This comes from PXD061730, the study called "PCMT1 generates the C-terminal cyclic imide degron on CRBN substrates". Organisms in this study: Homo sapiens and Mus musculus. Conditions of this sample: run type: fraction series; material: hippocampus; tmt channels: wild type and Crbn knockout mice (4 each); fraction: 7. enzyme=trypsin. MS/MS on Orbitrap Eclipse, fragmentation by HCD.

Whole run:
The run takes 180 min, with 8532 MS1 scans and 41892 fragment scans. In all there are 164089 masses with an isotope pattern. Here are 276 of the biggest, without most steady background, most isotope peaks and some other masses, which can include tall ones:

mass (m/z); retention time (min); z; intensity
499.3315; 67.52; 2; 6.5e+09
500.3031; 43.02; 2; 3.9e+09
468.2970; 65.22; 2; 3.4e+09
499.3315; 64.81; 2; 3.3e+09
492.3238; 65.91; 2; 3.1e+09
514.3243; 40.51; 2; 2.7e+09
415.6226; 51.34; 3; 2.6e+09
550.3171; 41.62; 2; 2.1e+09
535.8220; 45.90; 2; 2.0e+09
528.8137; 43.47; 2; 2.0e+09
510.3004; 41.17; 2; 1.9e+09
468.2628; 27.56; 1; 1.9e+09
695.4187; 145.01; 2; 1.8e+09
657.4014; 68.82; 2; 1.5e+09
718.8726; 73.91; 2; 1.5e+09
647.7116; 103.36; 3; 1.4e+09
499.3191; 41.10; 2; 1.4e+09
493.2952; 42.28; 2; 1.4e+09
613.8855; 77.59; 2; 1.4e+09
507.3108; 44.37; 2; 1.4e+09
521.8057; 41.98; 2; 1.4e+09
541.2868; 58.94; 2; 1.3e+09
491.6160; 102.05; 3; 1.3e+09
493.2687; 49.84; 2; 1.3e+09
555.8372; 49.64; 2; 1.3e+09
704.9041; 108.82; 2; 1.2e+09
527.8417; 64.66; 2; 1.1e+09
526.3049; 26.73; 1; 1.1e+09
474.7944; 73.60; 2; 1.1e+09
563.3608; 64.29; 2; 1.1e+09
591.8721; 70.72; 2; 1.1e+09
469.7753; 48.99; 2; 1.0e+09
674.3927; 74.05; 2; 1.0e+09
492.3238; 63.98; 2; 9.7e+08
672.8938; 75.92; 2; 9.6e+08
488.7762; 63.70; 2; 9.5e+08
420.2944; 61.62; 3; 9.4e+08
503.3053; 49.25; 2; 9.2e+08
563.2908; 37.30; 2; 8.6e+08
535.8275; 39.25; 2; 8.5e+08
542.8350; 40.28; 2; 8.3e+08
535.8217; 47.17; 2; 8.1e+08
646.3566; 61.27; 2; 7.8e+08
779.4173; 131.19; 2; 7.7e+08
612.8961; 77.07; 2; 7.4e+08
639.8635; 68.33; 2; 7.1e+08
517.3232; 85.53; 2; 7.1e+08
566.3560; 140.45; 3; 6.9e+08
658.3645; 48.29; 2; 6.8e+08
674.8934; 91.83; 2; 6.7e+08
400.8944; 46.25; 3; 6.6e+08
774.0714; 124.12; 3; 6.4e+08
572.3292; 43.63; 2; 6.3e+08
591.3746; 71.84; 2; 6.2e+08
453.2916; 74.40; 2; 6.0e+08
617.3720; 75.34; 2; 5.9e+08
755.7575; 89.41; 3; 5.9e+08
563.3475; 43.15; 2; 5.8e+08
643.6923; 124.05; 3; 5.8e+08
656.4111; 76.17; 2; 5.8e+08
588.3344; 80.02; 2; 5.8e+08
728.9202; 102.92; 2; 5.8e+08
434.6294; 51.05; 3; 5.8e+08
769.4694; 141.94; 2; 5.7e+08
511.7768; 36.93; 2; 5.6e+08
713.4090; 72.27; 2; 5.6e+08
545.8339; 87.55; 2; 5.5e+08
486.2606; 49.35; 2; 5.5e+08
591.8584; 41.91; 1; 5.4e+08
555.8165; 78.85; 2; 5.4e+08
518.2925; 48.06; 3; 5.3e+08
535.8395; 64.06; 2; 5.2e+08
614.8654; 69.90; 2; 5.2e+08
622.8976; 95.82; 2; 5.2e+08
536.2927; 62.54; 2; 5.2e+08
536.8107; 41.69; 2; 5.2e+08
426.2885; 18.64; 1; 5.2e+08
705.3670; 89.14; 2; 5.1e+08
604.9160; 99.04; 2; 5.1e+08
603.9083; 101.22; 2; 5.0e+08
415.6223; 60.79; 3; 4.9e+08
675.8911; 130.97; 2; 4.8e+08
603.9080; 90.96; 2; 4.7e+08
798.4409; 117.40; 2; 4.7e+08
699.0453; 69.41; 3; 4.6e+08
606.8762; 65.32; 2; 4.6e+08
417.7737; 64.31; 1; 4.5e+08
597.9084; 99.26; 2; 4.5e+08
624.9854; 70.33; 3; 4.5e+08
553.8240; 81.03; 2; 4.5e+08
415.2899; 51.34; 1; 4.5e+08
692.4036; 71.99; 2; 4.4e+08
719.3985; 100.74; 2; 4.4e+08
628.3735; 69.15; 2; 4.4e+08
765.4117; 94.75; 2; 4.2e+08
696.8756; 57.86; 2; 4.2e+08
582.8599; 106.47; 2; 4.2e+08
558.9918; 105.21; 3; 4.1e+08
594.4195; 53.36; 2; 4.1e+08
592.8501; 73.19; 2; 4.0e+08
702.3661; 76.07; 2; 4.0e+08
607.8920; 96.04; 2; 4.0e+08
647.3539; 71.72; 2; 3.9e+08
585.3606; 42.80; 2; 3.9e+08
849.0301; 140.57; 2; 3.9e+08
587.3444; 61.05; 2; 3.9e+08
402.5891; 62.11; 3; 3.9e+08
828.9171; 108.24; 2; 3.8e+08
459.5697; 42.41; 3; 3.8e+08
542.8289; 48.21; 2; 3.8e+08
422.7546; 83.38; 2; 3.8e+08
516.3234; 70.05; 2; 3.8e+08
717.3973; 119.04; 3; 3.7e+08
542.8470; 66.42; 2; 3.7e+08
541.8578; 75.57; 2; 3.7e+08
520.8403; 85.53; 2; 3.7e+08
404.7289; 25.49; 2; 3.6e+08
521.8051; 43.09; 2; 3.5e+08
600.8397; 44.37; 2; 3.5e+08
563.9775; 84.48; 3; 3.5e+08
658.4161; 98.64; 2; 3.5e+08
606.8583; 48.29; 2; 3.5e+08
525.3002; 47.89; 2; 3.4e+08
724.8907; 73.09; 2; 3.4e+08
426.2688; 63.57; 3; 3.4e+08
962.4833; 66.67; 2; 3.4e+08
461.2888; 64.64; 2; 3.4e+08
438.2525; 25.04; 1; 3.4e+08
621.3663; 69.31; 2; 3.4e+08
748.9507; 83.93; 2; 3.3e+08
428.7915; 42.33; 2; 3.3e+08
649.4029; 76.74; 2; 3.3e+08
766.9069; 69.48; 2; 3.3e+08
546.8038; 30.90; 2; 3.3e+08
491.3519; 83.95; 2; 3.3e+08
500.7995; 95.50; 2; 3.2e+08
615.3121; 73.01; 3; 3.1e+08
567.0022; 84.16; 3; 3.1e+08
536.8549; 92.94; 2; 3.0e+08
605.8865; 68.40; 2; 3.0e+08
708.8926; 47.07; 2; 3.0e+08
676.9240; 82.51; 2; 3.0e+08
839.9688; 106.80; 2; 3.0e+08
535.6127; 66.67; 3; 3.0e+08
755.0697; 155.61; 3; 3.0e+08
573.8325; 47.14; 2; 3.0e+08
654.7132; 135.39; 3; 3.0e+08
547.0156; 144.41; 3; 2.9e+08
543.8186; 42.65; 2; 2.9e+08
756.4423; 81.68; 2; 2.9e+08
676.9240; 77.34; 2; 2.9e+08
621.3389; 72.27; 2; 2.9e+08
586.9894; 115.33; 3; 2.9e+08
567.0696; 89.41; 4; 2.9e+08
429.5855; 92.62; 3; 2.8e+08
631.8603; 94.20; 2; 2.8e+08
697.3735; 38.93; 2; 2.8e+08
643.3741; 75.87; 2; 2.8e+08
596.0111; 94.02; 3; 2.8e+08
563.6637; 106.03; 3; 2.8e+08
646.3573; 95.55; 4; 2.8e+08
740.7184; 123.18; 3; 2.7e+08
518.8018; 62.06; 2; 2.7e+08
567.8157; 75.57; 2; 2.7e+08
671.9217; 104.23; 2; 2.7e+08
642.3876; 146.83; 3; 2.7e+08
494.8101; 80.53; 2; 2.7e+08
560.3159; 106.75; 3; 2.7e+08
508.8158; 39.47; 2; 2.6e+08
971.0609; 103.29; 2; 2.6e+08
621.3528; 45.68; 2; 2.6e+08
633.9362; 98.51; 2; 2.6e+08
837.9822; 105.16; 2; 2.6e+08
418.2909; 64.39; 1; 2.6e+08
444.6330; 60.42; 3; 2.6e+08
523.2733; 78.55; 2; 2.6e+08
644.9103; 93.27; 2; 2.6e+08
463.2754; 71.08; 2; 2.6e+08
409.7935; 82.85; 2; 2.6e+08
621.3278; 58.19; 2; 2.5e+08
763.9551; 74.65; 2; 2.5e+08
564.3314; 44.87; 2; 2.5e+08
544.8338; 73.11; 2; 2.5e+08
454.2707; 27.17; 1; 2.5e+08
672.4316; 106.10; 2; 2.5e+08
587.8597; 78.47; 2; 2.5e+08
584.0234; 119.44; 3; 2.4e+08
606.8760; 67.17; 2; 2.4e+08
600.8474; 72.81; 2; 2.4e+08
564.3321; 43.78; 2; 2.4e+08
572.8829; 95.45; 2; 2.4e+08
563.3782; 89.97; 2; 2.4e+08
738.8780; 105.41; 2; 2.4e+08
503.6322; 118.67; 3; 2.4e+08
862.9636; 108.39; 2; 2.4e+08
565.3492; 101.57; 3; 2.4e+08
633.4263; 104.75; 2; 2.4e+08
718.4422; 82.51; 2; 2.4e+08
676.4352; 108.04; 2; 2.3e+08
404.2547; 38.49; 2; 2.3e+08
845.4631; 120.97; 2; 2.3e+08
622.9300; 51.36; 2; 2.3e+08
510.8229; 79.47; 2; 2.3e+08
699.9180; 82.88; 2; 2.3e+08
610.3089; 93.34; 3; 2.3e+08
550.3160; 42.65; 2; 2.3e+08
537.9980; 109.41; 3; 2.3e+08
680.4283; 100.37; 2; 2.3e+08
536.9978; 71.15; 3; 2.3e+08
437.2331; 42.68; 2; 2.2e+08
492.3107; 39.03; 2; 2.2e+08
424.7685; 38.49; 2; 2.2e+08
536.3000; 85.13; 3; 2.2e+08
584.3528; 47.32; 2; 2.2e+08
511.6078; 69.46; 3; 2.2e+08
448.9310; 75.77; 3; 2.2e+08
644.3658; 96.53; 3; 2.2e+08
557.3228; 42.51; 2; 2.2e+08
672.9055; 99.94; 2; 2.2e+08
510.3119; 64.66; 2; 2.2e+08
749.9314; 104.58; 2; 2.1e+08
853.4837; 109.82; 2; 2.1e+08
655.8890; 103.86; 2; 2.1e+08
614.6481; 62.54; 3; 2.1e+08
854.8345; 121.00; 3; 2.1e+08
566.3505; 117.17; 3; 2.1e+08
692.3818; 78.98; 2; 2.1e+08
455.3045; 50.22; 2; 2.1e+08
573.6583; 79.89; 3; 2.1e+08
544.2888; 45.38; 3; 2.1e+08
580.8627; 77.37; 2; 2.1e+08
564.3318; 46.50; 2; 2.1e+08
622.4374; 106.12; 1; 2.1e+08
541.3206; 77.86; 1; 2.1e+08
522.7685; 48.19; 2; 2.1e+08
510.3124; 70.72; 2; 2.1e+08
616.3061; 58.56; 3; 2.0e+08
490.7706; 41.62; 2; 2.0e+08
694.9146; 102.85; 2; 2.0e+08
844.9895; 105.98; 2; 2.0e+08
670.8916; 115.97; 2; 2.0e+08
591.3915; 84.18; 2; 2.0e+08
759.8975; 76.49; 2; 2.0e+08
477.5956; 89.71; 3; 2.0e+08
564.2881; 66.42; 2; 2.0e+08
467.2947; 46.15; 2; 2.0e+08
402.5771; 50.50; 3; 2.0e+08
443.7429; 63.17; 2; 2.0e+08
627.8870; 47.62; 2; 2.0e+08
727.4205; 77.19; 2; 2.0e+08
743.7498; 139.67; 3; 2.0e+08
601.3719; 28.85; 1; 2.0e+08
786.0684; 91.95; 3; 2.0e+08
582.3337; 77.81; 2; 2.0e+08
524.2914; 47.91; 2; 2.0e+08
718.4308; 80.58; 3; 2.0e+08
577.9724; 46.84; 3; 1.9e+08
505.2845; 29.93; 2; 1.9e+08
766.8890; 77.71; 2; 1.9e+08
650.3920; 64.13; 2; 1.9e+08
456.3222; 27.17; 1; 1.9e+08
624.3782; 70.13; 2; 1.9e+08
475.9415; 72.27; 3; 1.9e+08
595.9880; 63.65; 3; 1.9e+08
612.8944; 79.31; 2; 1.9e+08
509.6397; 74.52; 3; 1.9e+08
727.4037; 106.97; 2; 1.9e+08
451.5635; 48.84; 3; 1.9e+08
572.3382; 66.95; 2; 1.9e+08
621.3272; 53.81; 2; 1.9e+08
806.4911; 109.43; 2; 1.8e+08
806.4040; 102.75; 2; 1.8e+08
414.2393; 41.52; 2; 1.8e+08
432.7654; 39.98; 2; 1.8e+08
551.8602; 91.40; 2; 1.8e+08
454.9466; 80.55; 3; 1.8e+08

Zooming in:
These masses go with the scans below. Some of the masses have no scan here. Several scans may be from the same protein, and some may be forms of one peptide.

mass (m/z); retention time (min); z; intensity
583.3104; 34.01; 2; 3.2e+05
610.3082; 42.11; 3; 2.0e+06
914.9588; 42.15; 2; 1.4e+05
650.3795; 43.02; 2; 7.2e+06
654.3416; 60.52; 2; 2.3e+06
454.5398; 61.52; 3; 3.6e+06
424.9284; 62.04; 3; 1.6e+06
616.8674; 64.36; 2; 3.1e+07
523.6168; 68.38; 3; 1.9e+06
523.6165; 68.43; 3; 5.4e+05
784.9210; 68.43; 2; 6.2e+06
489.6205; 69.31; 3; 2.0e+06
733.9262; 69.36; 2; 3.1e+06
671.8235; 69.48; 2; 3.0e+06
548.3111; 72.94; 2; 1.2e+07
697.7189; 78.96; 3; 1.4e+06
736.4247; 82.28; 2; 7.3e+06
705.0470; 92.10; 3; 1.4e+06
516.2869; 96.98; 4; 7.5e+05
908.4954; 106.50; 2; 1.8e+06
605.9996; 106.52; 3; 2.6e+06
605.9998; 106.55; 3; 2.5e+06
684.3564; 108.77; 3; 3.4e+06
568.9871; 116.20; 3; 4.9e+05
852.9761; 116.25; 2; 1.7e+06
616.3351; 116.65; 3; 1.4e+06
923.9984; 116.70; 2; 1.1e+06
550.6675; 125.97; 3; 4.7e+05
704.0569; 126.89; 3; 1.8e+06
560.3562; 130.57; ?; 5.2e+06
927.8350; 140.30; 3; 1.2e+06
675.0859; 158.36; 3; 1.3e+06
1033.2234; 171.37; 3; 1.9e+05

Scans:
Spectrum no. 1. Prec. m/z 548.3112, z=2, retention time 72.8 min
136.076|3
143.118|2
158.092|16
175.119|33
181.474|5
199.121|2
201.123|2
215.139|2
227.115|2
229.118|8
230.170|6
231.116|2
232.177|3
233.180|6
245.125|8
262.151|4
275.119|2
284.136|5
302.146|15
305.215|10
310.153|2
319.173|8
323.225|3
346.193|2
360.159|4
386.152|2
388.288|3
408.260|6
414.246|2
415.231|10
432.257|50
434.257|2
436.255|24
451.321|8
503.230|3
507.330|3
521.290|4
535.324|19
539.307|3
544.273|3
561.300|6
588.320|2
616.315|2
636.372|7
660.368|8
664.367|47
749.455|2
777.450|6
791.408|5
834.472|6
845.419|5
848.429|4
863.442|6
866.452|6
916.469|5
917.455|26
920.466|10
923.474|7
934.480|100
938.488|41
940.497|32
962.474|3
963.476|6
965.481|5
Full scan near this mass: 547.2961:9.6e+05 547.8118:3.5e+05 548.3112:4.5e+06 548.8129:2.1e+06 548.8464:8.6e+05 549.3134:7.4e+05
Peak labels:
y1 +R: 175.119
y2 +S: 262.151
y3 +G: 319.173
y4 +I: 432.257
y5 +E: 561.300
y6 +V: 660.368
b1 +(+304.21)-M: 436.255
b2 +V: 535.324
b3 +E: 664.367
b4 +I: 777.450
b5 +G: 834.472
y1-NH3: 158.092
y2-NH3: 245.125
y3-NH3: 302.146
y4-H2O: 414.246
y4-NH3: 415.231
y5-NH3: 544.273
a1: 408.260
a2: 507.330
a3: 636.372
a4: 749.455
prec-H2O^2: 539.307
int VE-CO: 201.123
int VE: 229.118
tag ion: 305.215
Call: (+304.21)-MVEIGSR, 99%

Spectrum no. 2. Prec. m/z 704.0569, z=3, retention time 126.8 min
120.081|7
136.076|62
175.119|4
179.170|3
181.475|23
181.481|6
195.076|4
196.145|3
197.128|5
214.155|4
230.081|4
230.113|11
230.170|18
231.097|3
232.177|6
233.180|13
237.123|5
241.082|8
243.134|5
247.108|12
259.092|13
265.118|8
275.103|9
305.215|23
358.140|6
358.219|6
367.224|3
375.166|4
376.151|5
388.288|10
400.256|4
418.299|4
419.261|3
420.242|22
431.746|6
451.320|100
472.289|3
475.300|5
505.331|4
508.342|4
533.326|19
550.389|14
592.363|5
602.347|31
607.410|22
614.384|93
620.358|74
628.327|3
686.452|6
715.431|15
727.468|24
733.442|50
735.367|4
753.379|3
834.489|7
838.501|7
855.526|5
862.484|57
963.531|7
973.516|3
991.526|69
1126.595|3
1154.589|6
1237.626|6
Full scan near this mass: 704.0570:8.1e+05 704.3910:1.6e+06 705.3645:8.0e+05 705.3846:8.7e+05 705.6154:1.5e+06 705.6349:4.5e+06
Peak labels:
y1 +K(+304.21): 451.320
y2 +Y: 614.384
y3 +I: 727.468
y4 +Q: 855.526
b1 +(+304.21)-D: 420.242
b2 +L: 533.326
b3 +S: 620.358
b4 +I: 733.442
b5 +E: 862.484
b6 +E: 991.526
b7 +Y: 1154.589
y4-NH3: 838.501
b3-H2O: 602.347
b4-H2O: 715.431
b6-H2O: 973.516
b8-H2O: 1237.626
a2: 505.331
a3: 592.363
a5: 834.489
a6: 963.531
a7: 1126.595
int TQ: 230.113
int EE-CO: 231.097
int YT-CO: 237.123
int EE-H2O: 241.082
int IE: 243.134
int YT-H2O: 247.108
int EE: 259.092
int YT: 265.118
Y immonium: 136.076
tag ion: 305.215
Call: (+304.21)-DLSIEEYTQIYK(+304.21), 99%

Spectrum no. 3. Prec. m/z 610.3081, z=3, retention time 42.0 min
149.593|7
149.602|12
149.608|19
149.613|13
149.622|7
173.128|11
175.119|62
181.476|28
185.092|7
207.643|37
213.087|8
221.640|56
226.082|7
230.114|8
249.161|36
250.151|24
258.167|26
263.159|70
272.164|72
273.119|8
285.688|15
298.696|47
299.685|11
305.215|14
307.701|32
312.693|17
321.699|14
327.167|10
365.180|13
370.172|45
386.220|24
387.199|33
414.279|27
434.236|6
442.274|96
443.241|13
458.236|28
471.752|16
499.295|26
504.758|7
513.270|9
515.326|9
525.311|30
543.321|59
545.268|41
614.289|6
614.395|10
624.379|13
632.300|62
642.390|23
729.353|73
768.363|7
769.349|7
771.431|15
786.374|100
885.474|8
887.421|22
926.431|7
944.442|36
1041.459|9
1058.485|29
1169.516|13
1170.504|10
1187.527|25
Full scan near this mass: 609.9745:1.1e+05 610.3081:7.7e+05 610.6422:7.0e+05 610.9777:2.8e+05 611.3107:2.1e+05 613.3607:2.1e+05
Peak labels:
y1 +R: 175.119
y3 +PD: 387.199
y4 +A: 458.236
y5 +S: 545.268
y6 +S: 632.300
y7 +P: 729.353
y7^2: 365.180
y8 +G: 786.374
y9 +T: 887.421
y10 +G: 944.442
y11 +N: 1058.485
y12 +E: 1187.527
b1 +(+304.21)-H: 442.274
b1^2: 221.640
b2 +T: 543.321
b2^2: 272.164
b3 +V: 642.390
b3^2: 321.699
b4 +E: 771.431
b4^2: 386.220
b5 +N: 885.474
b5^2: 443.241
b6^2 +G: 471.752
y2-NH3: 273.119
y3-NH3: 370.172
y6-H2O: 614.289
y8-H2O: 768.363
y8-NH3: 769.349
y10-H2O: 926.431
y11-NH3: 1041.459
y12-H2O: 1169.516
y12-NH3: 1170.504
b2-H2O: 525.311
b2-H2O^2: 263.159
b3-H2O: 624.379
b3-H2O^2: 312.693
b5-H2O^2: 434.236
b7-H2O^2: 513.270
a1: 414.279
a2: 515.326
a3: 614.395
int PS: 185.092
int PD: 213.087
tag ion: 305.215
Call: (+304.21)-HTVENGTGPSSAPDR, 99%

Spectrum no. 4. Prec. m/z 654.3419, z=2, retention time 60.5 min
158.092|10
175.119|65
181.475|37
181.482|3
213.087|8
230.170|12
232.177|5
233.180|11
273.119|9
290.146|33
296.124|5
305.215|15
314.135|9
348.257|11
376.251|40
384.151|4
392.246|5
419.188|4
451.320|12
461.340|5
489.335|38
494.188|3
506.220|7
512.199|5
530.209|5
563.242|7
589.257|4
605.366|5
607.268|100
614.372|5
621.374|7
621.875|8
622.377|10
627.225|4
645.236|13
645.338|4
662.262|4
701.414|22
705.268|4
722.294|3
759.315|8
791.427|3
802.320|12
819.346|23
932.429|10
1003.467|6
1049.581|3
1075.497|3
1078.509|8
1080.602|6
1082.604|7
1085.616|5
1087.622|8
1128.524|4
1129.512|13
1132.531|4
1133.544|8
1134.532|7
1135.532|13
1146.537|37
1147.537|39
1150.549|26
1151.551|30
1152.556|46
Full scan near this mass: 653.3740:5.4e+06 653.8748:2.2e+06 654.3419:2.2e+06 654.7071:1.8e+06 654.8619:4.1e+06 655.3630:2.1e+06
Peak labels:
y1 +R: 175.119
y2 +D: 290.146
y3 +E: 419.188
y4 +S: 506.220
y5 +T: 607.268
y6 +D: 722.294
y7 +P: 819.346
y8 +L: 932.429
b1 +(+304.21)-A: 376.251
b2 +L: 489.335
b4 +PD: 701.414
y1-NH3: 158.092
y2-NH3: 273.119
y5-H2O: 589.257
y6-NH3: 705.268
y7-NH3: 802.320
a1: 348.257
a2: 461.340
prec-H2O^2: 645.338
int PD: 213.087
int PDT-H2O: 296.124
int PDT: 314.135
int PDTSE: 530.209
int PDTSED: 645.236
tag ion: 305.215
Call: (+304.21)-ALPDTSEDR, 99%

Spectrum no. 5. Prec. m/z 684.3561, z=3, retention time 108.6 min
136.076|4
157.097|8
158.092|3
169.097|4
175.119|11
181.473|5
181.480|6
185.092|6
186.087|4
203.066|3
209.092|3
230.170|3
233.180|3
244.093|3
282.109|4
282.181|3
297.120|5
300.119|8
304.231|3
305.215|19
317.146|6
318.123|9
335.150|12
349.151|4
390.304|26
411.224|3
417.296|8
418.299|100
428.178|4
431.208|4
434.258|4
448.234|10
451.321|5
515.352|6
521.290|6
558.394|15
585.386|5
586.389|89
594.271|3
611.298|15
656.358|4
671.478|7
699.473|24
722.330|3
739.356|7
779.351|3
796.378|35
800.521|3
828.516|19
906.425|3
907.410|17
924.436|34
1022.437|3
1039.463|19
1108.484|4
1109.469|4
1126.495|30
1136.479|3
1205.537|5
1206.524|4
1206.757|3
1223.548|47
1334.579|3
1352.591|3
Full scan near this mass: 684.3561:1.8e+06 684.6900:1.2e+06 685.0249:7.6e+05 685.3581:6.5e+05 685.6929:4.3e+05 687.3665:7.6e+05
Peak labels:
y1 +R: 175.119
y2 +C(+57.02): 335.150
y3 +L: 448.234
y4 +Y: 611.298
y5 +Q: 739.356
y6 +G: 796.378
y7 +Q: 924.436
y8 +D: 1039.463
y9 +S: 1126.495
y10 +P: 1223.548
y11 +E: 1352.591
b1 +(+304.21)-L: 418.299
b2 +P: 515.352
b3 +A: 586.389
b4 +I: 699.473
b5 +E: 828.516
y1-NH3: 158.092
y2-NH3: 318.123
y3-NH3: 431.208
y4-NH3: 594.271
y5-NH3: 722.330
y6-NH3: 779.351
y7-NH3: 907.410
y8-NH3: 1022.437
y9-H2O: 1108.484
y9-NH3: 1109.469
y10-H2O: 1205.537
y10-NH3: 1206.524
y11-H2O: 1334.579
a1: 390.304
a3: 558.394
a4: 671.478
a5: 800.521
int PS-CO: 157.097
int PA: 169.097
int PS: 185.092
int QG: 186.087
int SD: 203.066
int DQ: 244.093
int PSD-H2O: 282.109
int PAI: 282.181
int PSD: 300.119
int GQY: 349.151
int PAIE: 411.224
int PSDQ: 428.178
Y immonium: 136.076
tag ion: 305.215
Call: (+304.21)-LPAIEPSDQGQYLC(+57.02)R, 99%

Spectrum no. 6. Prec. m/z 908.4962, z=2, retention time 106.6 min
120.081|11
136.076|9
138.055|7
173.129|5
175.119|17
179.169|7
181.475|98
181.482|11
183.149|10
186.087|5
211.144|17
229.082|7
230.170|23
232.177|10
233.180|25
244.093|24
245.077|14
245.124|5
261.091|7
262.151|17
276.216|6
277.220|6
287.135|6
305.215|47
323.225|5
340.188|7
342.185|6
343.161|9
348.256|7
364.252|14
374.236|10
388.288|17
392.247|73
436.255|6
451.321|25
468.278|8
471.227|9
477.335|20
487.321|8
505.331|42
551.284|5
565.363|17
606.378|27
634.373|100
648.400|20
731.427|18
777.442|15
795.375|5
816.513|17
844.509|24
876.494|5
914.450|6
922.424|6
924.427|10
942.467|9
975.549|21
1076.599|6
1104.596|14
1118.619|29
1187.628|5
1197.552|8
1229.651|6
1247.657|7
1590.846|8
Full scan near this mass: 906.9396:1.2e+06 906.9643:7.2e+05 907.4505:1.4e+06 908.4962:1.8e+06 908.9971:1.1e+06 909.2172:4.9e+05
Peak labels:
y1 +K(+304.21): 451.321
y2 +N: 565.363
b1 +(+304.21)-S: 392.247
b2 +L: 505.331
b3 +E: 634.373
b4 +P: 731.427
b5 +L: 844.509
b6 +M: 975.549
b7 +E: 1104.596
y3-CH4SO: 648.400
y4-CH4SO: 777.442
y7-CH4SO: 1118.619
y8-CH4SO: 1247.657
b2-H2O: 487.321
b8-CH4SO: 1187.628
a1: 364.252
a2: 477.335
a3: 606.378
a5: 816.513
a7: 1076.599
prec-CH4SO^2: 876.494
int LEP: 340.188
int PLM: 342.185
int EPLM: 471.227
tag ion: 305.215
Call: (+304.21)-SLEPLMEM(+15.99)NK(+304.21), 99%

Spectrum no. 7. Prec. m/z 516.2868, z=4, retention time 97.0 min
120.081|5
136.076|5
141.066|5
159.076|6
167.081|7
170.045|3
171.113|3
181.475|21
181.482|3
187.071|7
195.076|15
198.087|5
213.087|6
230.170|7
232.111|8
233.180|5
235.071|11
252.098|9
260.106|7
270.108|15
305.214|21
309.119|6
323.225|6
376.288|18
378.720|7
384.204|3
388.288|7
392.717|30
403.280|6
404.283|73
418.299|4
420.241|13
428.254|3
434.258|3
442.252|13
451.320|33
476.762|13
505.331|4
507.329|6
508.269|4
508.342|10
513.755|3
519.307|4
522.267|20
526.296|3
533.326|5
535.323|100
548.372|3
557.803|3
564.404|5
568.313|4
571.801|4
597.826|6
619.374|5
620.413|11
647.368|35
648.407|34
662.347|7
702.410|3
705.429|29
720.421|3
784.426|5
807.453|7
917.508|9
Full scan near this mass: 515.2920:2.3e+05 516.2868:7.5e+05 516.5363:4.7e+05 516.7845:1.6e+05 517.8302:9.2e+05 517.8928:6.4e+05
Peak labels:
y1 +K(+304.21): 451.320
y2 +G: 508.342
y4 +ET(-18.01): 720.421
y5 +S: 807.453
b1 +(+304.21)-D: 420.241
b2 +L: 533.326
b3 +N: 647.368
b4 +H: 784.426
b4^2: 392.717
b5^2 +V: 442.252
b6^2 +C(+57.02): 522.267
b7^2 +V: 571.801
y4-H2O: 702.410
b4-NH3^2: 384.204
b6-NH3^2: 513.755
a2: 505.331
a3: 619.374
int ET(-18.01)G-H2O: 252.098
int ET(-18.01)G: 270.108
tag ion: 305.214
Call: (+304.21)-DLNHVC(+57.02)VISET(-18.01)GK(+304.21), 60%; else (+304.21)-DLNHVC(+57.02)VISE(-18.01)TGK(+304.21), 20%; else (+304.21)-DLNHVC(+57.02)VIS(-18.01)ETGK(+304.21), 10%
Positional isomers that this scan does not fully resolve.

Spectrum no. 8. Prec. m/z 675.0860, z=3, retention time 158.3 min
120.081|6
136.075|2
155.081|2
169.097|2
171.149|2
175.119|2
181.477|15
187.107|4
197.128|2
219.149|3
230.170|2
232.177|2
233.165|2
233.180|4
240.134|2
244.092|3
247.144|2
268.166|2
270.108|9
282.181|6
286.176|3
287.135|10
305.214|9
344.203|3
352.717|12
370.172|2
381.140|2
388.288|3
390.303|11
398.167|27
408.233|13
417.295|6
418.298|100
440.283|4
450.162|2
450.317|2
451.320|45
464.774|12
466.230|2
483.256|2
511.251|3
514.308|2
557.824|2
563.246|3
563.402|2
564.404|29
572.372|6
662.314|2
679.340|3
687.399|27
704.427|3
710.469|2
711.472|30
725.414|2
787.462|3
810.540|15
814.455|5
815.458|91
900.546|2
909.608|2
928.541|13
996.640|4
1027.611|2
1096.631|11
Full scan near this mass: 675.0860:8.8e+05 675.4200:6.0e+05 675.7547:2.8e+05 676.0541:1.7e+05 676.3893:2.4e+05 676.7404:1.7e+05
Peak labels:
y1 +K(+304.21): 451.320
y2 +I: 564.404
y3 +F: 711.472
y4 +V: 810.540
y5 +V: 909.608
y6 +S: 996.640
b1 +(+304.21)-I: 418.298
b3 +PG: 572.372
b4 +D: 687.399
b5 +Q: 815.458
b6 +I: 928.541
b7 +V: 1027.611
b8-H2O: 1096.631
a1: 390.303
a5: 787.462
a6: 900.546
int PG: 155.081
int VS-H2O: 169.097
int VS: 187.107
int VF-CO: 219.149
int DQ: 244.092
int VF: 247.144
int VSV-H2O: 268.166
int PGD: 270.108
int VSV: 286.176
int PGDQ: 398.167
int PGDQI: 511.251
F immonium: 120.081
tag ion: 305.214
Call: (+304.21)-IPGDQIVSVVFIK(+304.21), 99%

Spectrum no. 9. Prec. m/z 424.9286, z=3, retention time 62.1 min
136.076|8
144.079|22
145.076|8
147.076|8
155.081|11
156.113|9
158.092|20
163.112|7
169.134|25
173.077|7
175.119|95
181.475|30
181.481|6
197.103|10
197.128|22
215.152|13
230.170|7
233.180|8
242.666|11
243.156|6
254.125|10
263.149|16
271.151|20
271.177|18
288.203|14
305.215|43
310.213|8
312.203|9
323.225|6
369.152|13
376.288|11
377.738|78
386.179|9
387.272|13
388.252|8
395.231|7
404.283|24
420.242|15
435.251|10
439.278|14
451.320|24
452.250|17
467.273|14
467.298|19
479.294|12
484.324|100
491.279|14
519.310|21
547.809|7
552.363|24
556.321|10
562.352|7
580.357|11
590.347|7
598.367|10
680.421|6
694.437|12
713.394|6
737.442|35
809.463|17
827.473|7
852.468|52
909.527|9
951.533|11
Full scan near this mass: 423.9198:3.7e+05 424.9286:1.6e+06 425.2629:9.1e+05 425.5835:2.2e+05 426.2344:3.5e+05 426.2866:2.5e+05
Peak labels:
y1 +R: 175.119
y2 +L: 288.203
y3 +V: 387.272
y4 +P: 484.324
y4^2: 242.666
y7^2 +GGR: 377.738
y8^2 +D: 435.251
b1 +(+304.21)-V: 404.283
b2 +D: 519.310
b5^2 +GGR: 395.231
y1-NH3: 158.092
y2-NH3: 271.177
y4-NH3: 467.298
y5-NH3^2: 312.203
y6-NH3: 680.421
y7-NH3: 737.442
y8-NH3: 852.468
a1: 376.288
int PV-CO: 169.134
int PV: 197.128
int GGR: 271.151
int PVL: 310.213
int DGGR: 386.179
tag ion: 305.215
Call: (+304.21)-VDGGRPVLR, 99%

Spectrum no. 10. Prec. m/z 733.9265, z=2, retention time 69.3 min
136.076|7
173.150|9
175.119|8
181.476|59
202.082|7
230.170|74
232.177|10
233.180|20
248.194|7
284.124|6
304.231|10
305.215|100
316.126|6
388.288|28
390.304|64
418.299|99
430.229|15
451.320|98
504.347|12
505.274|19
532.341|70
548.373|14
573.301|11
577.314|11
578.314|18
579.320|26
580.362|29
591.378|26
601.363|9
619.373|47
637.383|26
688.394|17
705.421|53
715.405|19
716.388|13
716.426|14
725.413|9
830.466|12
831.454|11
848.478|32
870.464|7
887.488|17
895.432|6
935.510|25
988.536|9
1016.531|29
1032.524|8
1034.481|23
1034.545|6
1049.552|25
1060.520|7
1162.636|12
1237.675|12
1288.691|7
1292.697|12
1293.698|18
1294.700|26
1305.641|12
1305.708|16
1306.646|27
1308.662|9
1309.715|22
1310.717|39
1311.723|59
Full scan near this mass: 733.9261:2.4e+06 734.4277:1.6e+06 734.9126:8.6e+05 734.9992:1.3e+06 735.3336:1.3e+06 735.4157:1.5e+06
Peak labels:
y1 +K(+304.21): 451.320
y2 +E: 580.362
y3 +G: 637.383
y5 +NP: 848.478
y6 +S: 935.510
y7 +N: 1049.552
b1 +(+304.21)-L: 418.299
b2 +N: 532.341
b3 +S: 619.373
b5 +NP: 830.466
b6 +G: 887.488
b7 +E: 1016.531
y4-H2O: 716.426
y5-NH3: 831.454
y7-NH3: 1032.524
b3-H2O: 601.363
b4-H2O: 715.405
b4-NH3: 716.388
b6-NH3: 870.464
a1: 390.304
a2: 504.347
a3: 591.378
a7: 988.536
prec-NH3^2: 725.413
int NS: 202.082
int PGE: 284.124
int NSN: 316.126
tag ion: 305.215
Call: (+304.21)-LNSNPGEK(+304.21), 99%

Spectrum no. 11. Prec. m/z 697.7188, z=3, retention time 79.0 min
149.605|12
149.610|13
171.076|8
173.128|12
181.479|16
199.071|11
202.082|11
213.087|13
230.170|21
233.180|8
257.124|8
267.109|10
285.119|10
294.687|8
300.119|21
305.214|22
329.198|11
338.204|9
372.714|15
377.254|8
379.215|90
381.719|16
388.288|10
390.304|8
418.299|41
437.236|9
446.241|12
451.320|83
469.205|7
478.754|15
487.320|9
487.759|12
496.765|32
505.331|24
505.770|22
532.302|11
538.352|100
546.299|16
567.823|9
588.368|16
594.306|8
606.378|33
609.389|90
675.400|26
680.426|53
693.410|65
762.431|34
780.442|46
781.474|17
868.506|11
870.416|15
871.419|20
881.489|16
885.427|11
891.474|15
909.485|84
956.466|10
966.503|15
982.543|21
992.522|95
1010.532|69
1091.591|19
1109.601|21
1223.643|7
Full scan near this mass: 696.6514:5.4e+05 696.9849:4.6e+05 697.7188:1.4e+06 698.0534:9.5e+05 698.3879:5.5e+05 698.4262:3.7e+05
Peak labels:
y1 +K(+304.21): 451.320
y2 +S: 538.352
y3 +A: 609.389
y4 +A: 680.426
y5 +T: 781.474
y6 +S: 868.506
y7 +N: 982.543
b1 +(+304.21)-L: 418.299
b2 +S: 505.331
b3 +T: 606.378
b4 +S: 693.410
b5 +S: 780.442
b6 +E: 909.485
b7 +T: 1010.532
b8 +V: 1109.601
b9 +N: 1223.643
y8-H2O^2: 532.302
b2-H2O: 487.320
b3-H2O: 588.368
b4-H2O: 675.400
b5-H2O: 762.431
b6-H2O: 891.474
b7-H2O: 992.522
b8-H2O: 1091.591
a1: 390.304
a6: 881.489
int NS: 202.082
tag ion: 305.214
Call: (+304.21)-LSTSSETVNSTAASK(+304.21), 99%

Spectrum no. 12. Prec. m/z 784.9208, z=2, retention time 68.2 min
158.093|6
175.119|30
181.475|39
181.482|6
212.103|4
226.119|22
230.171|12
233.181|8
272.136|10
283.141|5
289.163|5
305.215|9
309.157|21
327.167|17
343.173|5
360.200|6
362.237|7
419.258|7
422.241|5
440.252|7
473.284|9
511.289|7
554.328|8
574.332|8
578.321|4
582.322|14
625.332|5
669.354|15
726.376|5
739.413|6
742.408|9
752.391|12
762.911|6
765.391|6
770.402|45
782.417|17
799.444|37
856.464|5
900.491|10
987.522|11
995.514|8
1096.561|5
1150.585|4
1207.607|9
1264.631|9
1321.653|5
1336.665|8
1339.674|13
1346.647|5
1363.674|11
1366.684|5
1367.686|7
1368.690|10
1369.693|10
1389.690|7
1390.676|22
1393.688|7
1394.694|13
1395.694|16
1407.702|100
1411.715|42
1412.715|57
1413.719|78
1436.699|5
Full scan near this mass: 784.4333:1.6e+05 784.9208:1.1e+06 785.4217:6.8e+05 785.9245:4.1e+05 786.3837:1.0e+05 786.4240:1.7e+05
Peak labels:
y1 +R: 175.119
y2 +N: 289.163
y3 +A: 360.200
y4 +L: 473.284
y5 +T: 574.332
y7 +PQ: 799.444
y8 +T: 900.491
y9 +S: 987.522
y10 +Y: 1150.585
y11 +G: 1207.607
b1 +(+304.21)-G: 362.237
b2 +G: 419.258
b3 +Y: 582.322
b4 +S: 669.354
b5 +T: 770.402
b7 +PQ: 995.514
b8 +T: 1096.561
y1-NH3: 158.093
y2-NH3: 272.136
y3-NH3: 343.173
y7-NH3: 782.417
b5-H2O: 752.391
a3: 554.328
a5: 742.408
int TPQ-H2O: 309.157
int TPQ: 327.167
int PQTL: 440.252
int PQTLA: 511.289
int PQTLAN: 625.332
tag ion: 305.215
Call: (+304.21)-GGYSTPQTLANR, 99%

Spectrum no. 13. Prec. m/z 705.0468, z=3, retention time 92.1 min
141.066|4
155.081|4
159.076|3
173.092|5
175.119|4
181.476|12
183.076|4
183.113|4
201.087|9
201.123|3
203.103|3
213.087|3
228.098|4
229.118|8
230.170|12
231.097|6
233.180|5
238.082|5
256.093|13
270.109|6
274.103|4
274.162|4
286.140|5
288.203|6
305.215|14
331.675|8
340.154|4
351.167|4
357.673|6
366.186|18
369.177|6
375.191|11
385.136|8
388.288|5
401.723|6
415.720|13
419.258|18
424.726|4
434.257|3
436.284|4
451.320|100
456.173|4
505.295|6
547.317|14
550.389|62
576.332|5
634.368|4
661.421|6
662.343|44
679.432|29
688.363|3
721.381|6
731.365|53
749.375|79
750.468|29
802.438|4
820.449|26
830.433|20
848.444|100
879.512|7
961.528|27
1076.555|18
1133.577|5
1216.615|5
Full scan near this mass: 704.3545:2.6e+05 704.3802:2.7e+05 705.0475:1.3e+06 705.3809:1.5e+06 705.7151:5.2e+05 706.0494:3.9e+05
Peak labels:
y1 +K(+304.21): 451.320
y2 +V: 550.389
y3 +E: 679.432
y4 +A: 750.468
y5 +E: 879.512
b1 +(+304.21)-N: 419.258
b2 +Q: 547.317
b3 +D: 662.343
b4 +S: 749.375
b5 +V: 848.444
b6 +I: 961.528
b7 +N(+0.98): 1076.555
b8 +G: 1133.577
y3-H2O: 661.421
b4-H2O: 731.365
b5-H2O: 830.433
b9-H2O: 1216.615
a4: 721.381
a5: 820.449
int GT-H2O: 141.066
int GT: 159.076
int EA-CO: 173.092
int EA-H2O: 183.076
int EA: 201.087
int IN(+0.98)-CO: 201.123
int TE-CO: 203.103
int TE-H2O: 213.087
int IN(+0.98): 229.118
int TE: 231.097
int N(+0.98)GT-H2O: 256.093
int N(+0.98)GT: 274.103
int IN(+0.98)G: 286.140
tag ion: 305.215
Call: (+304.21)-NQDSVIN(+0.98)GTEAEVK(+304.21), 99%

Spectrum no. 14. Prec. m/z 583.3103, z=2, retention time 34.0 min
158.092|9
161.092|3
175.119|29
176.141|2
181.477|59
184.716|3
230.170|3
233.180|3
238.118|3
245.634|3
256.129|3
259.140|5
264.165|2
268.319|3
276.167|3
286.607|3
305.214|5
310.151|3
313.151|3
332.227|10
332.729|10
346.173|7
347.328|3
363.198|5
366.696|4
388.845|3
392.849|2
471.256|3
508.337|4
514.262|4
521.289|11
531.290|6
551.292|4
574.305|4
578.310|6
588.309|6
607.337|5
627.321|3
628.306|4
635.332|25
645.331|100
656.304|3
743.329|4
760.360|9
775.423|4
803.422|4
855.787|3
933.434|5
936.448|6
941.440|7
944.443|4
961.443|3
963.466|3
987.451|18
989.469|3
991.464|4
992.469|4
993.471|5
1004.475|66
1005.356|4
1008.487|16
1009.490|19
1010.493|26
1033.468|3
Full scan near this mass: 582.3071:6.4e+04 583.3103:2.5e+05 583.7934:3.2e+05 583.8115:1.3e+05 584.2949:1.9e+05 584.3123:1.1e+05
Peak labels:
y1 +R: 175.119
y2 +T: 276.167
y3 +S: 363.198
y5 +PA: 531.290
y6 +G: 588.309
y7 +G: 645.331
y8 +D: 760.360
b2 +(+304.21)-TD: 521.289
b3 +G: 578.310
b4 +G: 635.332
b6 +PA: 803.422
y1-NH3: 158.092
y2-NH3: 259.140
y3-NH3: 346.173
y5-NH3: 514.262
y7-H2O: 627.321
y7-NH3: 628.306
y8-NH3: 743.329
a4: 607.337
a6: 775.423
prec-H2O^2: 574.305
int PAS-H2O: 238.118
int PAS: 256.129
int GPAS: 313.151
tag ion: 305.214
Call: (+304.21)-TDGGPASTR, 99%

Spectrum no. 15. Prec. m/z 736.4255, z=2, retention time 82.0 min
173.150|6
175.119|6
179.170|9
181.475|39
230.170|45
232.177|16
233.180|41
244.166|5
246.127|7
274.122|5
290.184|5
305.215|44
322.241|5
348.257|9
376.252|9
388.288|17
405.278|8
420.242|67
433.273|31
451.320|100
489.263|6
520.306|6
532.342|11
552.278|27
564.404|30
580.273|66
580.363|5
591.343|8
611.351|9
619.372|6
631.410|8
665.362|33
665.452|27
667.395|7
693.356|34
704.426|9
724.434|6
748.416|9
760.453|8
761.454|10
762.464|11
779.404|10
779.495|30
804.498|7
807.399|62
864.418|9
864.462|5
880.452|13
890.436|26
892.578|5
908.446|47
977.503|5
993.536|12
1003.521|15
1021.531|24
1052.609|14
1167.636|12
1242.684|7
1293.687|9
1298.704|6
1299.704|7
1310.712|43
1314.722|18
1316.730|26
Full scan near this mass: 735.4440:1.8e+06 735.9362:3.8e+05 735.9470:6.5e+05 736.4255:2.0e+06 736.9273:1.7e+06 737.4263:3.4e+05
Peak labels:
y1 +K(+304.21): 451.320
y2 +I: 564.404
y3 +T: 665.452
y4 +N: 779.495
y5 +I: 892.578
y6 +C(+57.02): 1052.609
b1 +(+304.21)-D: 420.242
b2 +C(+57.02): 580.273
b3 +I: 693.356
b4 +N: 807.399
b5 +T: 908.446
b6 +I: 1021.531
y4-NH3: 762.464
b5-H2O: 890.436
b6-H2O: 1003.521
a2: 552.278
a3: 665.362
a4: 779.404
a5: 880.452
a6: 993.536
int C(+57.02)I-CO: 246.127
int C(+57.02)I: 274.122
tag ion: 305.215
Call: (+304.21)-DC(+57.02)INTIK(+304.21), 99%

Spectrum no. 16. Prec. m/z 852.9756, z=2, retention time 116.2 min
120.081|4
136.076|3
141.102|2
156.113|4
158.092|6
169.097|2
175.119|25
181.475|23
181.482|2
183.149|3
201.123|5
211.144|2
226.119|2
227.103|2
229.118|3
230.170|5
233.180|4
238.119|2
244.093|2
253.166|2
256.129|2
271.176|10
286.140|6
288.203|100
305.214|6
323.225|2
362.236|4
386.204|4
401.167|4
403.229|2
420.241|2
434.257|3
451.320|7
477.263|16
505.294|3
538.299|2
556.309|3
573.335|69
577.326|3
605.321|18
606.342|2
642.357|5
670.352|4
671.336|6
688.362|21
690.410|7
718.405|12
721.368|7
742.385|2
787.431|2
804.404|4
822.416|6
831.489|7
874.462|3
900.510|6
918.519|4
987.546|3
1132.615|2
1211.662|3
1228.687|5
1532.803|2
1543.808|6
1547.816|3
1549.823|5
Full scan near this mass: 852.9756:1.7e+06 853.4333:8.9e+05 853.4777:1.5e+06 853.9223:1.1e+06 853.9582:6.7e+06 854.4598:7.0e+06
Peak labels:
y1 +R: 175.119
y2 +L: 288.203
y3 +D: 403.229
y5 +GI: 573.335
y6 +N(+0.98): 688.362
y7 +V: 787.431
y8 +S: 874.462
y9 +L: 987.546
y11 +QI: 1228.687
b1 +(+304.21)-G: 362.236
b2 +D: 477.263
b3 +Q: 605.321
b4 +I: 718.405
b5 +L: 831.489
b6 +S: 918.519
b8 +VN(+0.98): 1132.615
y1-NH3: 158.092
y2-NH3: 271.176
y3-NH3: 386.204
y5-NH3: 556.309
y6-H2O: 670.352
y6-NH3: 671.336
y11-NH3: 1211.662
b6-H2O: 900.510
a3: 577.326
a4: 690.410
int LS: 201.123
int ID: 229.118
int DQ: 244.093
int N(+0.98)GI: 286.140
int N(+0.98)GID: 401.167
tag ion: 305.214
Call: (+304.21)-GDQILSVN(+0.98)GIDLR, 99%

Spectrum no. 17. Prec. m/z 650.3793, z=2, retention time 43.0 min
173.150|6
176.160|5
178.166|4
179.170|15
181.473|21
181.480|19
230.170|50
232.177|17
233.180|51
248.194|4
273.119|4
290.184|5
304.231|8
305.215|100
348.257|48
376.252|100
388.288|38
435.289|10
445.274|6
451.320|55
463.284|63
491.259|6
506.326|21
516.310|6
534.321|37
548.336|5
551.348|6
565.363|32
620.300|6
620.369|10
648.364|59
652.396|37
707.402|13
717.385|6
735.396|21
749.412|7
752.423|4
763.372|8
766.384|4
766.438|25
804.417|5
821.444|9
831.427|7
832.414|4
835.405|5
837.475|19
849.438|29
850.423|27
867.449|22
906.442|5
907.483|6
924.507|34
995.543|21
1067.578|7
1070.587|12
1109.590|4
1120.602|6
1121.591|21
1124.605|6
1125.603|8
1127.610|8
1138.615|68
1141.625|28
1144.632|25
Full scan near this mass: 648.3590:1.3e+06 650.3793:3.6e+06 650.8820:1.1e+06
Peak labels:
y1 +K(+304.21): 451.320
y2 +N: 565.363
y3 +S: 652.396
y4 +N: 766.438
y5 +A: 837.475
y6 +S: 924.507
b1 +(+304.21)-A: 376.252
b2 +S: 463.284
b3 +A: 534.321
b4 +N: 648.364
b5 +S: 735.396
b6 +N: 849.438
y2-NH3: 548.336
y4-NH3: 749.412
y6-NH3: 907.483
b2-H2O: 445.274
b3-H2O: 516.310
b5-H2O: 717.385
b6-H2O: 831.427
b6-NH3: 832.414
a1: 348.257
a2: 435.289
a3: 506.326
a4: 620.369
a5: 707.402
a6: 821.444
int SAN: 273.119
tag ion: 305.215
Call: (+304.21)-ASANSNK(+304.21), 99%

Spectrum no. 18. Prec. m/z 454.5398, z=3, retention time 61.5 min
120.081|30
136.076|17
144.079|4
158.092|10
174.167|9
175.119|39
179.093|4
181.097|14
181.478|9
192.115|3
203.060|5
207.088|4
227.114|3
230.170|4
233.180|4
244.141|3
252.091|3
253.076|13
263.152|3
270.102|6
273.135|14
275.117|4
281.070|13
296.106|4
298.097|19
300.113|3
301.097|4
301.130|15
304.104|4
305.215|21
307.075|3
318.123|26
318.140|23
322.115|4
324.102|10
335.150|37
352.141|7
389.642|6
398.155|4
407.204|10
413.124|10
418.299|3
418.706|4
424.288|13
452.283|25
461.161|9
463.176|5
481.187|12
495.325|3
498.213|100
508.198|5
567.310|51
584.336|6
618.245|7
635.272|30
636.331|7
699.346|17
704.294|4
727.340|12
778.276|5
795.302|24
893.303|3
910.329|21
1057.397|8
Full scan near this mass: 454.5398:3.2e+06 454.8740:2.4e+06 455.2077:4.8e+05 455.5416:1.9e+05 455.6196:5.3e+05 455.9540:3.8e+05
Peak labels:
y1 +R: 175.119
y2 +C(+57.02): 335.150
y3 +Y: 498.213
y4 +H: 635.272
y4^2: 318.140
y5 +C(+57.02): 795.302
y5^2: 398.155
y6 +D: 910.329
b1 +(+304.21)-F: 452.283
b2 +D: 567.310
b3 +C(+57.02): 727.340
y1-NH3: 158.092
y2-NH3: 318.123
y3-NH3: 481.187
y4-NH3: 618.245
y5-NH3: 778.276
y5-NH3^2: 389.642
y6-NH3: 893.303
a1: 424.288
a3: 699.346
int C(+57.02)H-CO: 270.102
int HY-CO: 273.135
int YC(+57.02)-CO: 296.106
int C(+57.02)H: 298.097
int HY: 301.130
int YC(+57.02): 324.102
int DC(+57.02)H: 413.124
int C(+57.02)HY: 461.161
F immonium: 120.081
Y immonium: 136.076
tag ion: 305.215
Call: (+304.21)-FDC(+57.02)HYC(+57.02)R, 99%

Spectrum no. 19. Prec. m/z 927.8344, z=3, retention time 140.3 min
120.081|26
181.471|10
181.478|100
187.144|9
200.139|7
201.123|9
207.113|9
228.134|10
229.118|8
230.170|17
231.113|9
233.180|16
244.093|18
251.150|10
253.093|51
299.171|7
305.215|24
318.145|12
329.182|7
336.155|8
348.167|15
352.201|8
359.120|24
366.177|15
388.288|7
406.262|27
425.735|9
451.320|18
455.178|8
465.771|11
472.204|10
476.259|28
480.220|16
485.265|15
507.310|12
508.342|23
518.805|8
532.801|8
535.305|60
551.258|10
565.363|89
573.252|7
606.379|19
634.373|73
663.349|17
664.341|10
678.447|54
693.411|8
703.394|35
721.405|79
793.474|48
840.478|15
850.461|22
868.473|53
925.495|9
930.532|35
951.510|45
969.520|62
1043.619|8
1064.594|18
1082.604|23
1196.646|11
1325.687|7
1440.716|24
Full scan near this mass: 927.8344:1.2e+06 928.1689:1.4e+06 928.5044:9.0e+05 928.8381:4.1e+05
Peak labels:
y1 +K(+304.21): 451.320
y2 +G: 508.342
y3 +G: 565.363
y4 +I: 678.447
y5 +D: 793.474
y6 +H: 930.532
y6^2: 465.771
y7 +I: 1043.619
b1 +(+304.21)-T: 406.262
b2 +E: 535.305
b3 +V: 634.373
b4 +S: 721.405
b5 +F: 868.473
b6 +T: 969.520
b7 +L: 1082.604
b8 +N: 1196.646
b9 +E: 1325.687
b10 +D: 1440.716
b4-H2O: 703.394
b6-H2O: 951.510
b7-H2O: 1064.594
a2: 507.310
a3: 606.379
a4: 693.411
a5: 840.478
int LN-CO: 200.139
int EV-CO: 201.123
int LN: 228.134
int EV: 229.118
int NE: 244.093
int IH: 251.150
int HD: 253.093
int LAN: 299.171
int SFT-H2O: 318.145
int TLN: 329.182
int SFT: 336.155
int NED: 359.120
int IHD: 366.177
int LNED: 472.204
int NIHD: 480.220
F immonium: 120.081
tag ion: 305.215
Call: (+304.21)-TEVSFTLNEDLANIHDIGGK(+304.21), 99%

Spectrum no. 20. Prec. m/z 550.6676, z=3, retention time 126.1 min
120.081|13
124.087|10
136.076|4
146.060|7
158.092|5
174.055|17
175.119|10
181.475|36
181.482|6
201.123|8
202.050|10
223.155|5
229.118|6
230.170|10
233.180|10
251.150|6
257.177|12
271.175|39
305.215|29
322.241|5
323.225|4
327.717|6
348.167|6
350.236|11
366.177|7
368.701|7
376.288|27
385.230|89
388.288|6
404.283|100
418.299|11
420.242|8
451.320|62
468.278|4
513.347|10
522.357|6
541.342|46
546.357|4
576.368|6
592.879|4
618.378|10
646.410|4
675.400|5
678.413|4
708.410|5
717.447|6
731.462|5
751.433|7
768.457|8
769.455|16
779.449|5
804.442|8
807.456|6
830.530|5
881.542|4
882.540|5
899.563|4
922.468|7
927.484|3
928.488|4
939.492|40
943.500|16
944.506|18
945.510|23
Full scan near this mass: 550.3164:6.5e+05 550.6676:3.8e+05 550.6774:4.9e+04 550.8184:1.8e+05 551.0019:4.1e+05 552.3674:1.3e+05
Peak labels:
y1 +K(+304.21): 451.320
y3 +W(+31.99)V: 768.457
y4 +L: 881.542
b1 +(+304.21)-V: 404.283
b2 +H: 541.342
b2^2: 271.175
b3^2 +L: 327.717
b4 +D: 769.455
b4^2: 385.230
b5 +L: 882.540
a1: 376.288
a2: 513.347
int LD-CO: 201.123
int HL-CO: 223.155
int LD: 229.118
int HL: 251.150
int HLD: 366.177
tag ion: 305.215
Call: (+304.21)-VHLDLW(+31.99)VK(+304.21), 90%

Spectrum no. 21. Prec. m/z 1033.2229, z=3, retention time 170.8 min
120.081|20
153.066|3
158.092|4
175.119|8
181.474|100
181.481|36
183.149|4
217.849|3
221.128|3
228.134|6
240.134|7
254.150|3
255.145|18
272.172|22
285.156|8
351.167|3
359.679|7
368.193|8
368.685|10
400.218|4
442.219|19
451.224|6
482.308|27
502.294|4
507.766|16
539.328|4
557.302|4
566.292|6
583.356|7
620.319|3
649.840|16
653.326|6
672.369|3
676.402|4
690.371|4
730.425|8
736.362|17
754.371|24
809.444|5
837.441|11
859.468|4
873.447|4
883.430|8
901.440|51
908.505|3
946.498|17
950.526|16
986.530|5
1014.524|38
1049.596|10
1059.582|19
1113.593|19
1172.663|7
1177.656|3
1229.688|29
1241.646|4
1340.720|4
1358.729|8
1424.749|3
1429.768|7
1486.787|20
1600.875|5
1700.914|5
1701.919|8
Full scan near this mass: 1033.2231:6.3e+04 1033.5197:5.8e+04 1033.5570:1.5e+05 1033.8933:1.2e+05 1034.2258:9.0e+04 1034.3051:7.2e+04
Peak labels:
y1 +R: 175.119
y2 +P: 272.172
y4 +PL: 482.308
y5 +T: 583.356
y6 +F: 730.425
y7 +E: 859.468
y8 +S: 946.498
y9 +I: 1059.582
y10 +I: 1172.663
y11 +G: 1229.688
y12 +E: 1358.729
y13 +A: 1429.768
y14 +G: 1486.787
y16 +TL: 1700.914
b3 +(+304.21)-GM(+15.99)G: 566.292
b4 +S: 653.326
b5 +T: 754.371
b6 +F: 901.440
b7 +I: 1014.524
b8 +V: 1113.593
b9 +Q: 1241.646
y1-NH3: 158.092
y2-NH3: 255.145
y12-H2O: 1340.720
b3-CH4SO: 502.294
b5-CH4SO: 690.371
b5-H2O: 736.362
b6-CH4SO: 837.441
b6-H2O: 883.430
b7-CH4SO: 950.526
b8-CH4SO: 1049.596
b9-CH4SO: 1177.656
a6: 873.447
a7: 986.530
int VQ: 228.134
int VQG: 285.156
F immonium: 120.081
y16+i: 1701.919
Call: (+304.21)-GM(+15.99)GSTFIVQGVTLGAEGIISEFTPLPR, 98%

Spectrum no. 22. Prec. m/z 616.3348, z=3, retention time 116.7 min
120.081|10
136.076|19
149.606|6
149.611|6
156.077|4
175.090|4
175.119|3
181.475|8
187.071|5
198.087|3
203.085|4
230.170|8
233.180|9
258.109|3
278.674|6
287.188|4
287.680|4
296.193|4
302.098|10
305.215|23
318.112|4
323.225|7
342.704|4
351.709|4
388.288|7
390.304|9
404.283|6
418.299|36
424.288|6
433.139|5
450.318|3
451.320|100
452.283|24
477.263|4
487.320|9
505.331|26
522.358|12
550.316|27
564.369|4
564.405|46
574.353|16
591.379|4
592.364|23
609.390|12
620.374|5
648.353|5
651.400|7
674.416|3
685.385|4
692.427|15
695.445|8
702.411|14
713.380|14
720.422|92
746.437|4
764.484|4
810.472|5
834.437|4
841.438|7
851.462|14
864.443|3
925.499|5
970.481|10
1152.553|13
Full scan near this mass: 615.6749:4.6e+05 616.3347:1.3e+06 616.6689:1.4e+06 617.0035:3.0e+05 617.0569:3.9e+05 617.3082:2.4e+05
Peak labels:
y1 +K(+304.21): 451.320
y2 +L: 564.405
y3 +M: 695.445
y4 +D: 810.472
y5 +D: 925.499
b1 +(+304.21)-L: 418.299
b2 +S: 505.331
b3 +S: 592.364
b4 +Q: 720.422
b5 +M: 851.462
b8 +ADD: 1152.553
b2-H2O: 487.320
b3-H2O: 574.353
b4-H2O: 702.411
b5-NH3: 834.437
a1: 390.304
a3: 564.369
a4: 692.427
int MA-CO: 175.090
int AD: 187.071
int MA: 203.085
int ADD: 302.098
int MAD: 318.112
int MADD: 433.139
tag ion: 305.215
Call: (+304.21)-LSSQMADDMLK(+304.21), 99%

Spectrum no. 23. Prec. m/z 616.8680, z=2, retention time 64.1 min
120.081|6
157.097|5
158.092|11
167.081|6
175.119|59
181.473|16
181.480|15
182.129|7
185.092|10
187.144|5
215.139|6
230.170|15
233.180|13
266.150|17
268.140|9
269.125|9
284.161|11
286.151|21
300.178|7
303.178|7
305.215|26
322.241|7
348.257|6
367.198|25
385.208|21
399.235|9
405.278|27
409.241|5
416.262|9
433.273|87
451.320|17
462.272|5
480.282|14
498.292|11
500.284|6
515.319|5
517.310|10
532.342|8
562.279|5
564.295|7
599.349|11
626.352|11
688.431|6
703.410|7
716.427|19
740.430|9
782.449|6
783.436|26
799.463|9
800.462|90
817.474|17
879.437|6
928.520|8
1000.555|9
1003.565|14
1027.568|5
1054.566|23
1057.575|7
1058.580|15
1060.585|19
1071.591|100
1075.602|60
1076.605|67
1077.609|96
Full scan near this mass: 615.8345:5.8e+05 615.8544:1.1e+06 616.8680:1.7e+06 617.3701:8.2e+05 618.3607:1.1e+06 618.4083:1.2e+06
Peak labels:
y1 +R: 175.119
y2 +Q: 303.178
y3 +L: 416.262
y4 +T: 517.310
y6 +SV: 703.410
y7 +P: 800.462
b1 +(+304.21)-Q: 433.273
b4 +PSV: 716.427
b5 +T: 817.474
y1-NH3: 158.092
y2-NH3: 286.151
y3-NH3: 399.235
y4-NH3: 500.284
y5-NH3^2: 300.178
y7-H2O: 782.449
y7-NH3: 783.436
b3-H2O: 599.349
b5-H2O: 799.463
a1: 405.278
a4: 688.431
int PSV-H2O: 266.150
int PSV: 284.161
int PSVT: 385.208
int PSVTL: 498.292
int PSVTLQ: 626.352
tag ion: 305.215
Call: (+304.21)-QPSVTLQR, 99%

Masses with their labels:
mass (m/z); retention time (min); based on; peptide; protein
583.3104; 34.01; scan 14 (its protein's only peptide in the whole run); (+304.21)-TDGGPASTR; Slc15a4 (rests on one peptide)
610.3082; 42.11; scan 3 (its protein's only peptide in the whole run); (+304.21)-HTVENGTGPSSAPDR; Slc24a3 (rests on one peptide)
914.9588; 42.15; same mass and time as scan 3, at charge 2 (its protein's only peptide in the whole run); (+304.21)-HTVENGTGPSSAPDR; Slc24a3 (rests on one peptide)
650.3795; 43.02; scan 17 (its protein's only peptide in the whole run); (+304.21)-ASANSNK(+304.21); Phf20l1 (or a close relative) (rests on one peptide)
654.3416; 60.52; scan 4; (+304.21)-ALPDTSEDR; Strn
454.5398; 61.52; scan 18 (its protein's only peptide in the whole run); (+304.21)-FDC(+57.02)HYC(+57.02)R; Fhl1 (rests on one peptide)
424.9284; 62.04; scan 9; (+304.21)-VDGGRPVLR; Hspg2
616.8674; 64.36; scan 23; (+304.21)-QPSVTLQR; Dlg2
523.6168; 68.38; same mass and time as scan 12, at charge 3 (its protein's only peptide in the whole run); (+304.21)-GGYSTPQTLANR; Kcnma1 (rests on one peptide)
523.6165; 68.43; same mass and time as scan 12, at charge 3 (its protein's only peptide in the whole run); (+304.21)-GGYSTPQTLANR; Kcnma1 (rests on one peptide)
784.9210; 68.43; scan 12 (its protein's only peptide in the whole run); (+304.21)-GGYSTPQTLANR; Kcnma1 (rests on one peptide)
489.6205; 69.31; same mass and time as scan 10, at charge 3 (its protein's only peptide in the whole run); (+304.21)-LNSNPGEK(+304.21); Nsg2 (rests on one peptide)
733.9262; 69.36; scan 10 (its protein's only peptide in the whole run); (+304.21)-LNSNPGEK(+304.21); Nsg2 (rests on one peptide)
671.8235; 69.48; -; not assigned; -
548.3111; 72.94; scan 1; (+304.21)-MVEIGSR; Ubtf
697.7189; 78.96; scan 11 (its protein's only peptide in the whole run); (+304.21)-LSTSSETVNSTAASK(+304.21); Nyap2 (rests on one peptide)
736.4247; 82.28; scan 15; (+304.21)-DC(+57.02)INTIK(+304.21); Slc25a46
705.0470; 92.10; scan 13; (+304.21)-NQDSVIN(+0.98)GTEAEVK(+304.21); Strn
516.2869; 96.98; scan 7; (+304.21)-DLNHVC(+57.02)VISET(-18.01)GK(+304.21) (site uncertain); Hprt1
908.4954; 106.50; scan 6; (+304.21)-SLEPLMEM(+15.99)NK(+304.21); Dlg2
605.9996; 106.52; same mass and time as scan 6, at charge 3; (+304.21)-SLEPLMEM(+15.99)NK(+304.21); Dlg2
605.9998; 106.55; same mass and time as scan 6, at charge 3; (+304.21)-SLEPLMEM(+15.99)NK(+304.21); Dlg2
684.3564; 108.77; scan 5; (+304.21)-LPAIEPSDQGQYLC(+57.02)R; Hspg2
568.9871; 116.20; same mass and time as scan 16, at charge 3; (+304.21)-GDQILSVN(+0.98)GIDLR; Dlg2
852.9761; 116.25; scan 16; (+304.21)-GDQILSVN(+0.98)GIDLR; Dlg2
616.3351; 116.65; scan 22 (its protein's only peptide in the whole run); (+304.21)-LSSQMADDMLK(+304.21); Gcat (rests on one peptide)
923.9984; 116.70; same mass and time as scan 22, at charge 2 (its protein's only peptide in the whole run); (+304.21)-LSSQMADDMLK(+304.21); Gcat (rests on one peptide)
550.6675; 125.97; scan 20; (+304.21)-VHLDLW(+31.99)VK(+304.21); Ubtf
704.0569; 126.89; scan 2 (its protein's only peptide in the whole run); (+304.21)-DLSIEEYTQIYK(+304.21); Rars2 (rests on one peptide)
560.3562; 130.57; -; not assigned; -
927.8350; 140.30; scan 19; (+304.21)-TEVSFTLNEDLANIHDIGGK(+304.21); Gtf2f2
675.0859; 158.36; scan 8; (+304.21)-IPGDQIVSVVFIK(+304.21); Hspg2
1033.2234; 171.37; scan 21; (+304.21)-GM(+15.99)GSTFIVQGVTLGAEGIISEFTPLPR; Slc25a46

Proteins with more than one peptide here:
- Scans 1 and 20: 2 peptides of Nucleolar transcription factor 1 (Ubtf, P25976). These scans cover residues 597-603 and 628-635 of its 765 residues.
- Scans 4 and 13: 2 peptides of Striatin (Strn, O55106). These scans cover residues 201-214 and 271-279 of its 780 residues.
- Scans 5, 8 and 9: 3 peptides of Basement membrane-specific heparan sulfate proteoglycan core protein (Hspg2, Q05793). These scans cover residues 126-138, 1919-1933 and 3346-3354 of its 3707 residues.
- Scans 6, 16 and 23: 3 peptides of Disks large homolog 2 (Dlg2, Q91XM9). These scans cover residues 404-411, 464-476 and 782-791 of its 852 residues.
- Scans 15 and 21: 2 peptides of Mitochondrial outer membrane protein SLC25A46 (Slc25a46, Q9CQS4). These scans cover residues 162-188 and 371-377 of its 418 residues.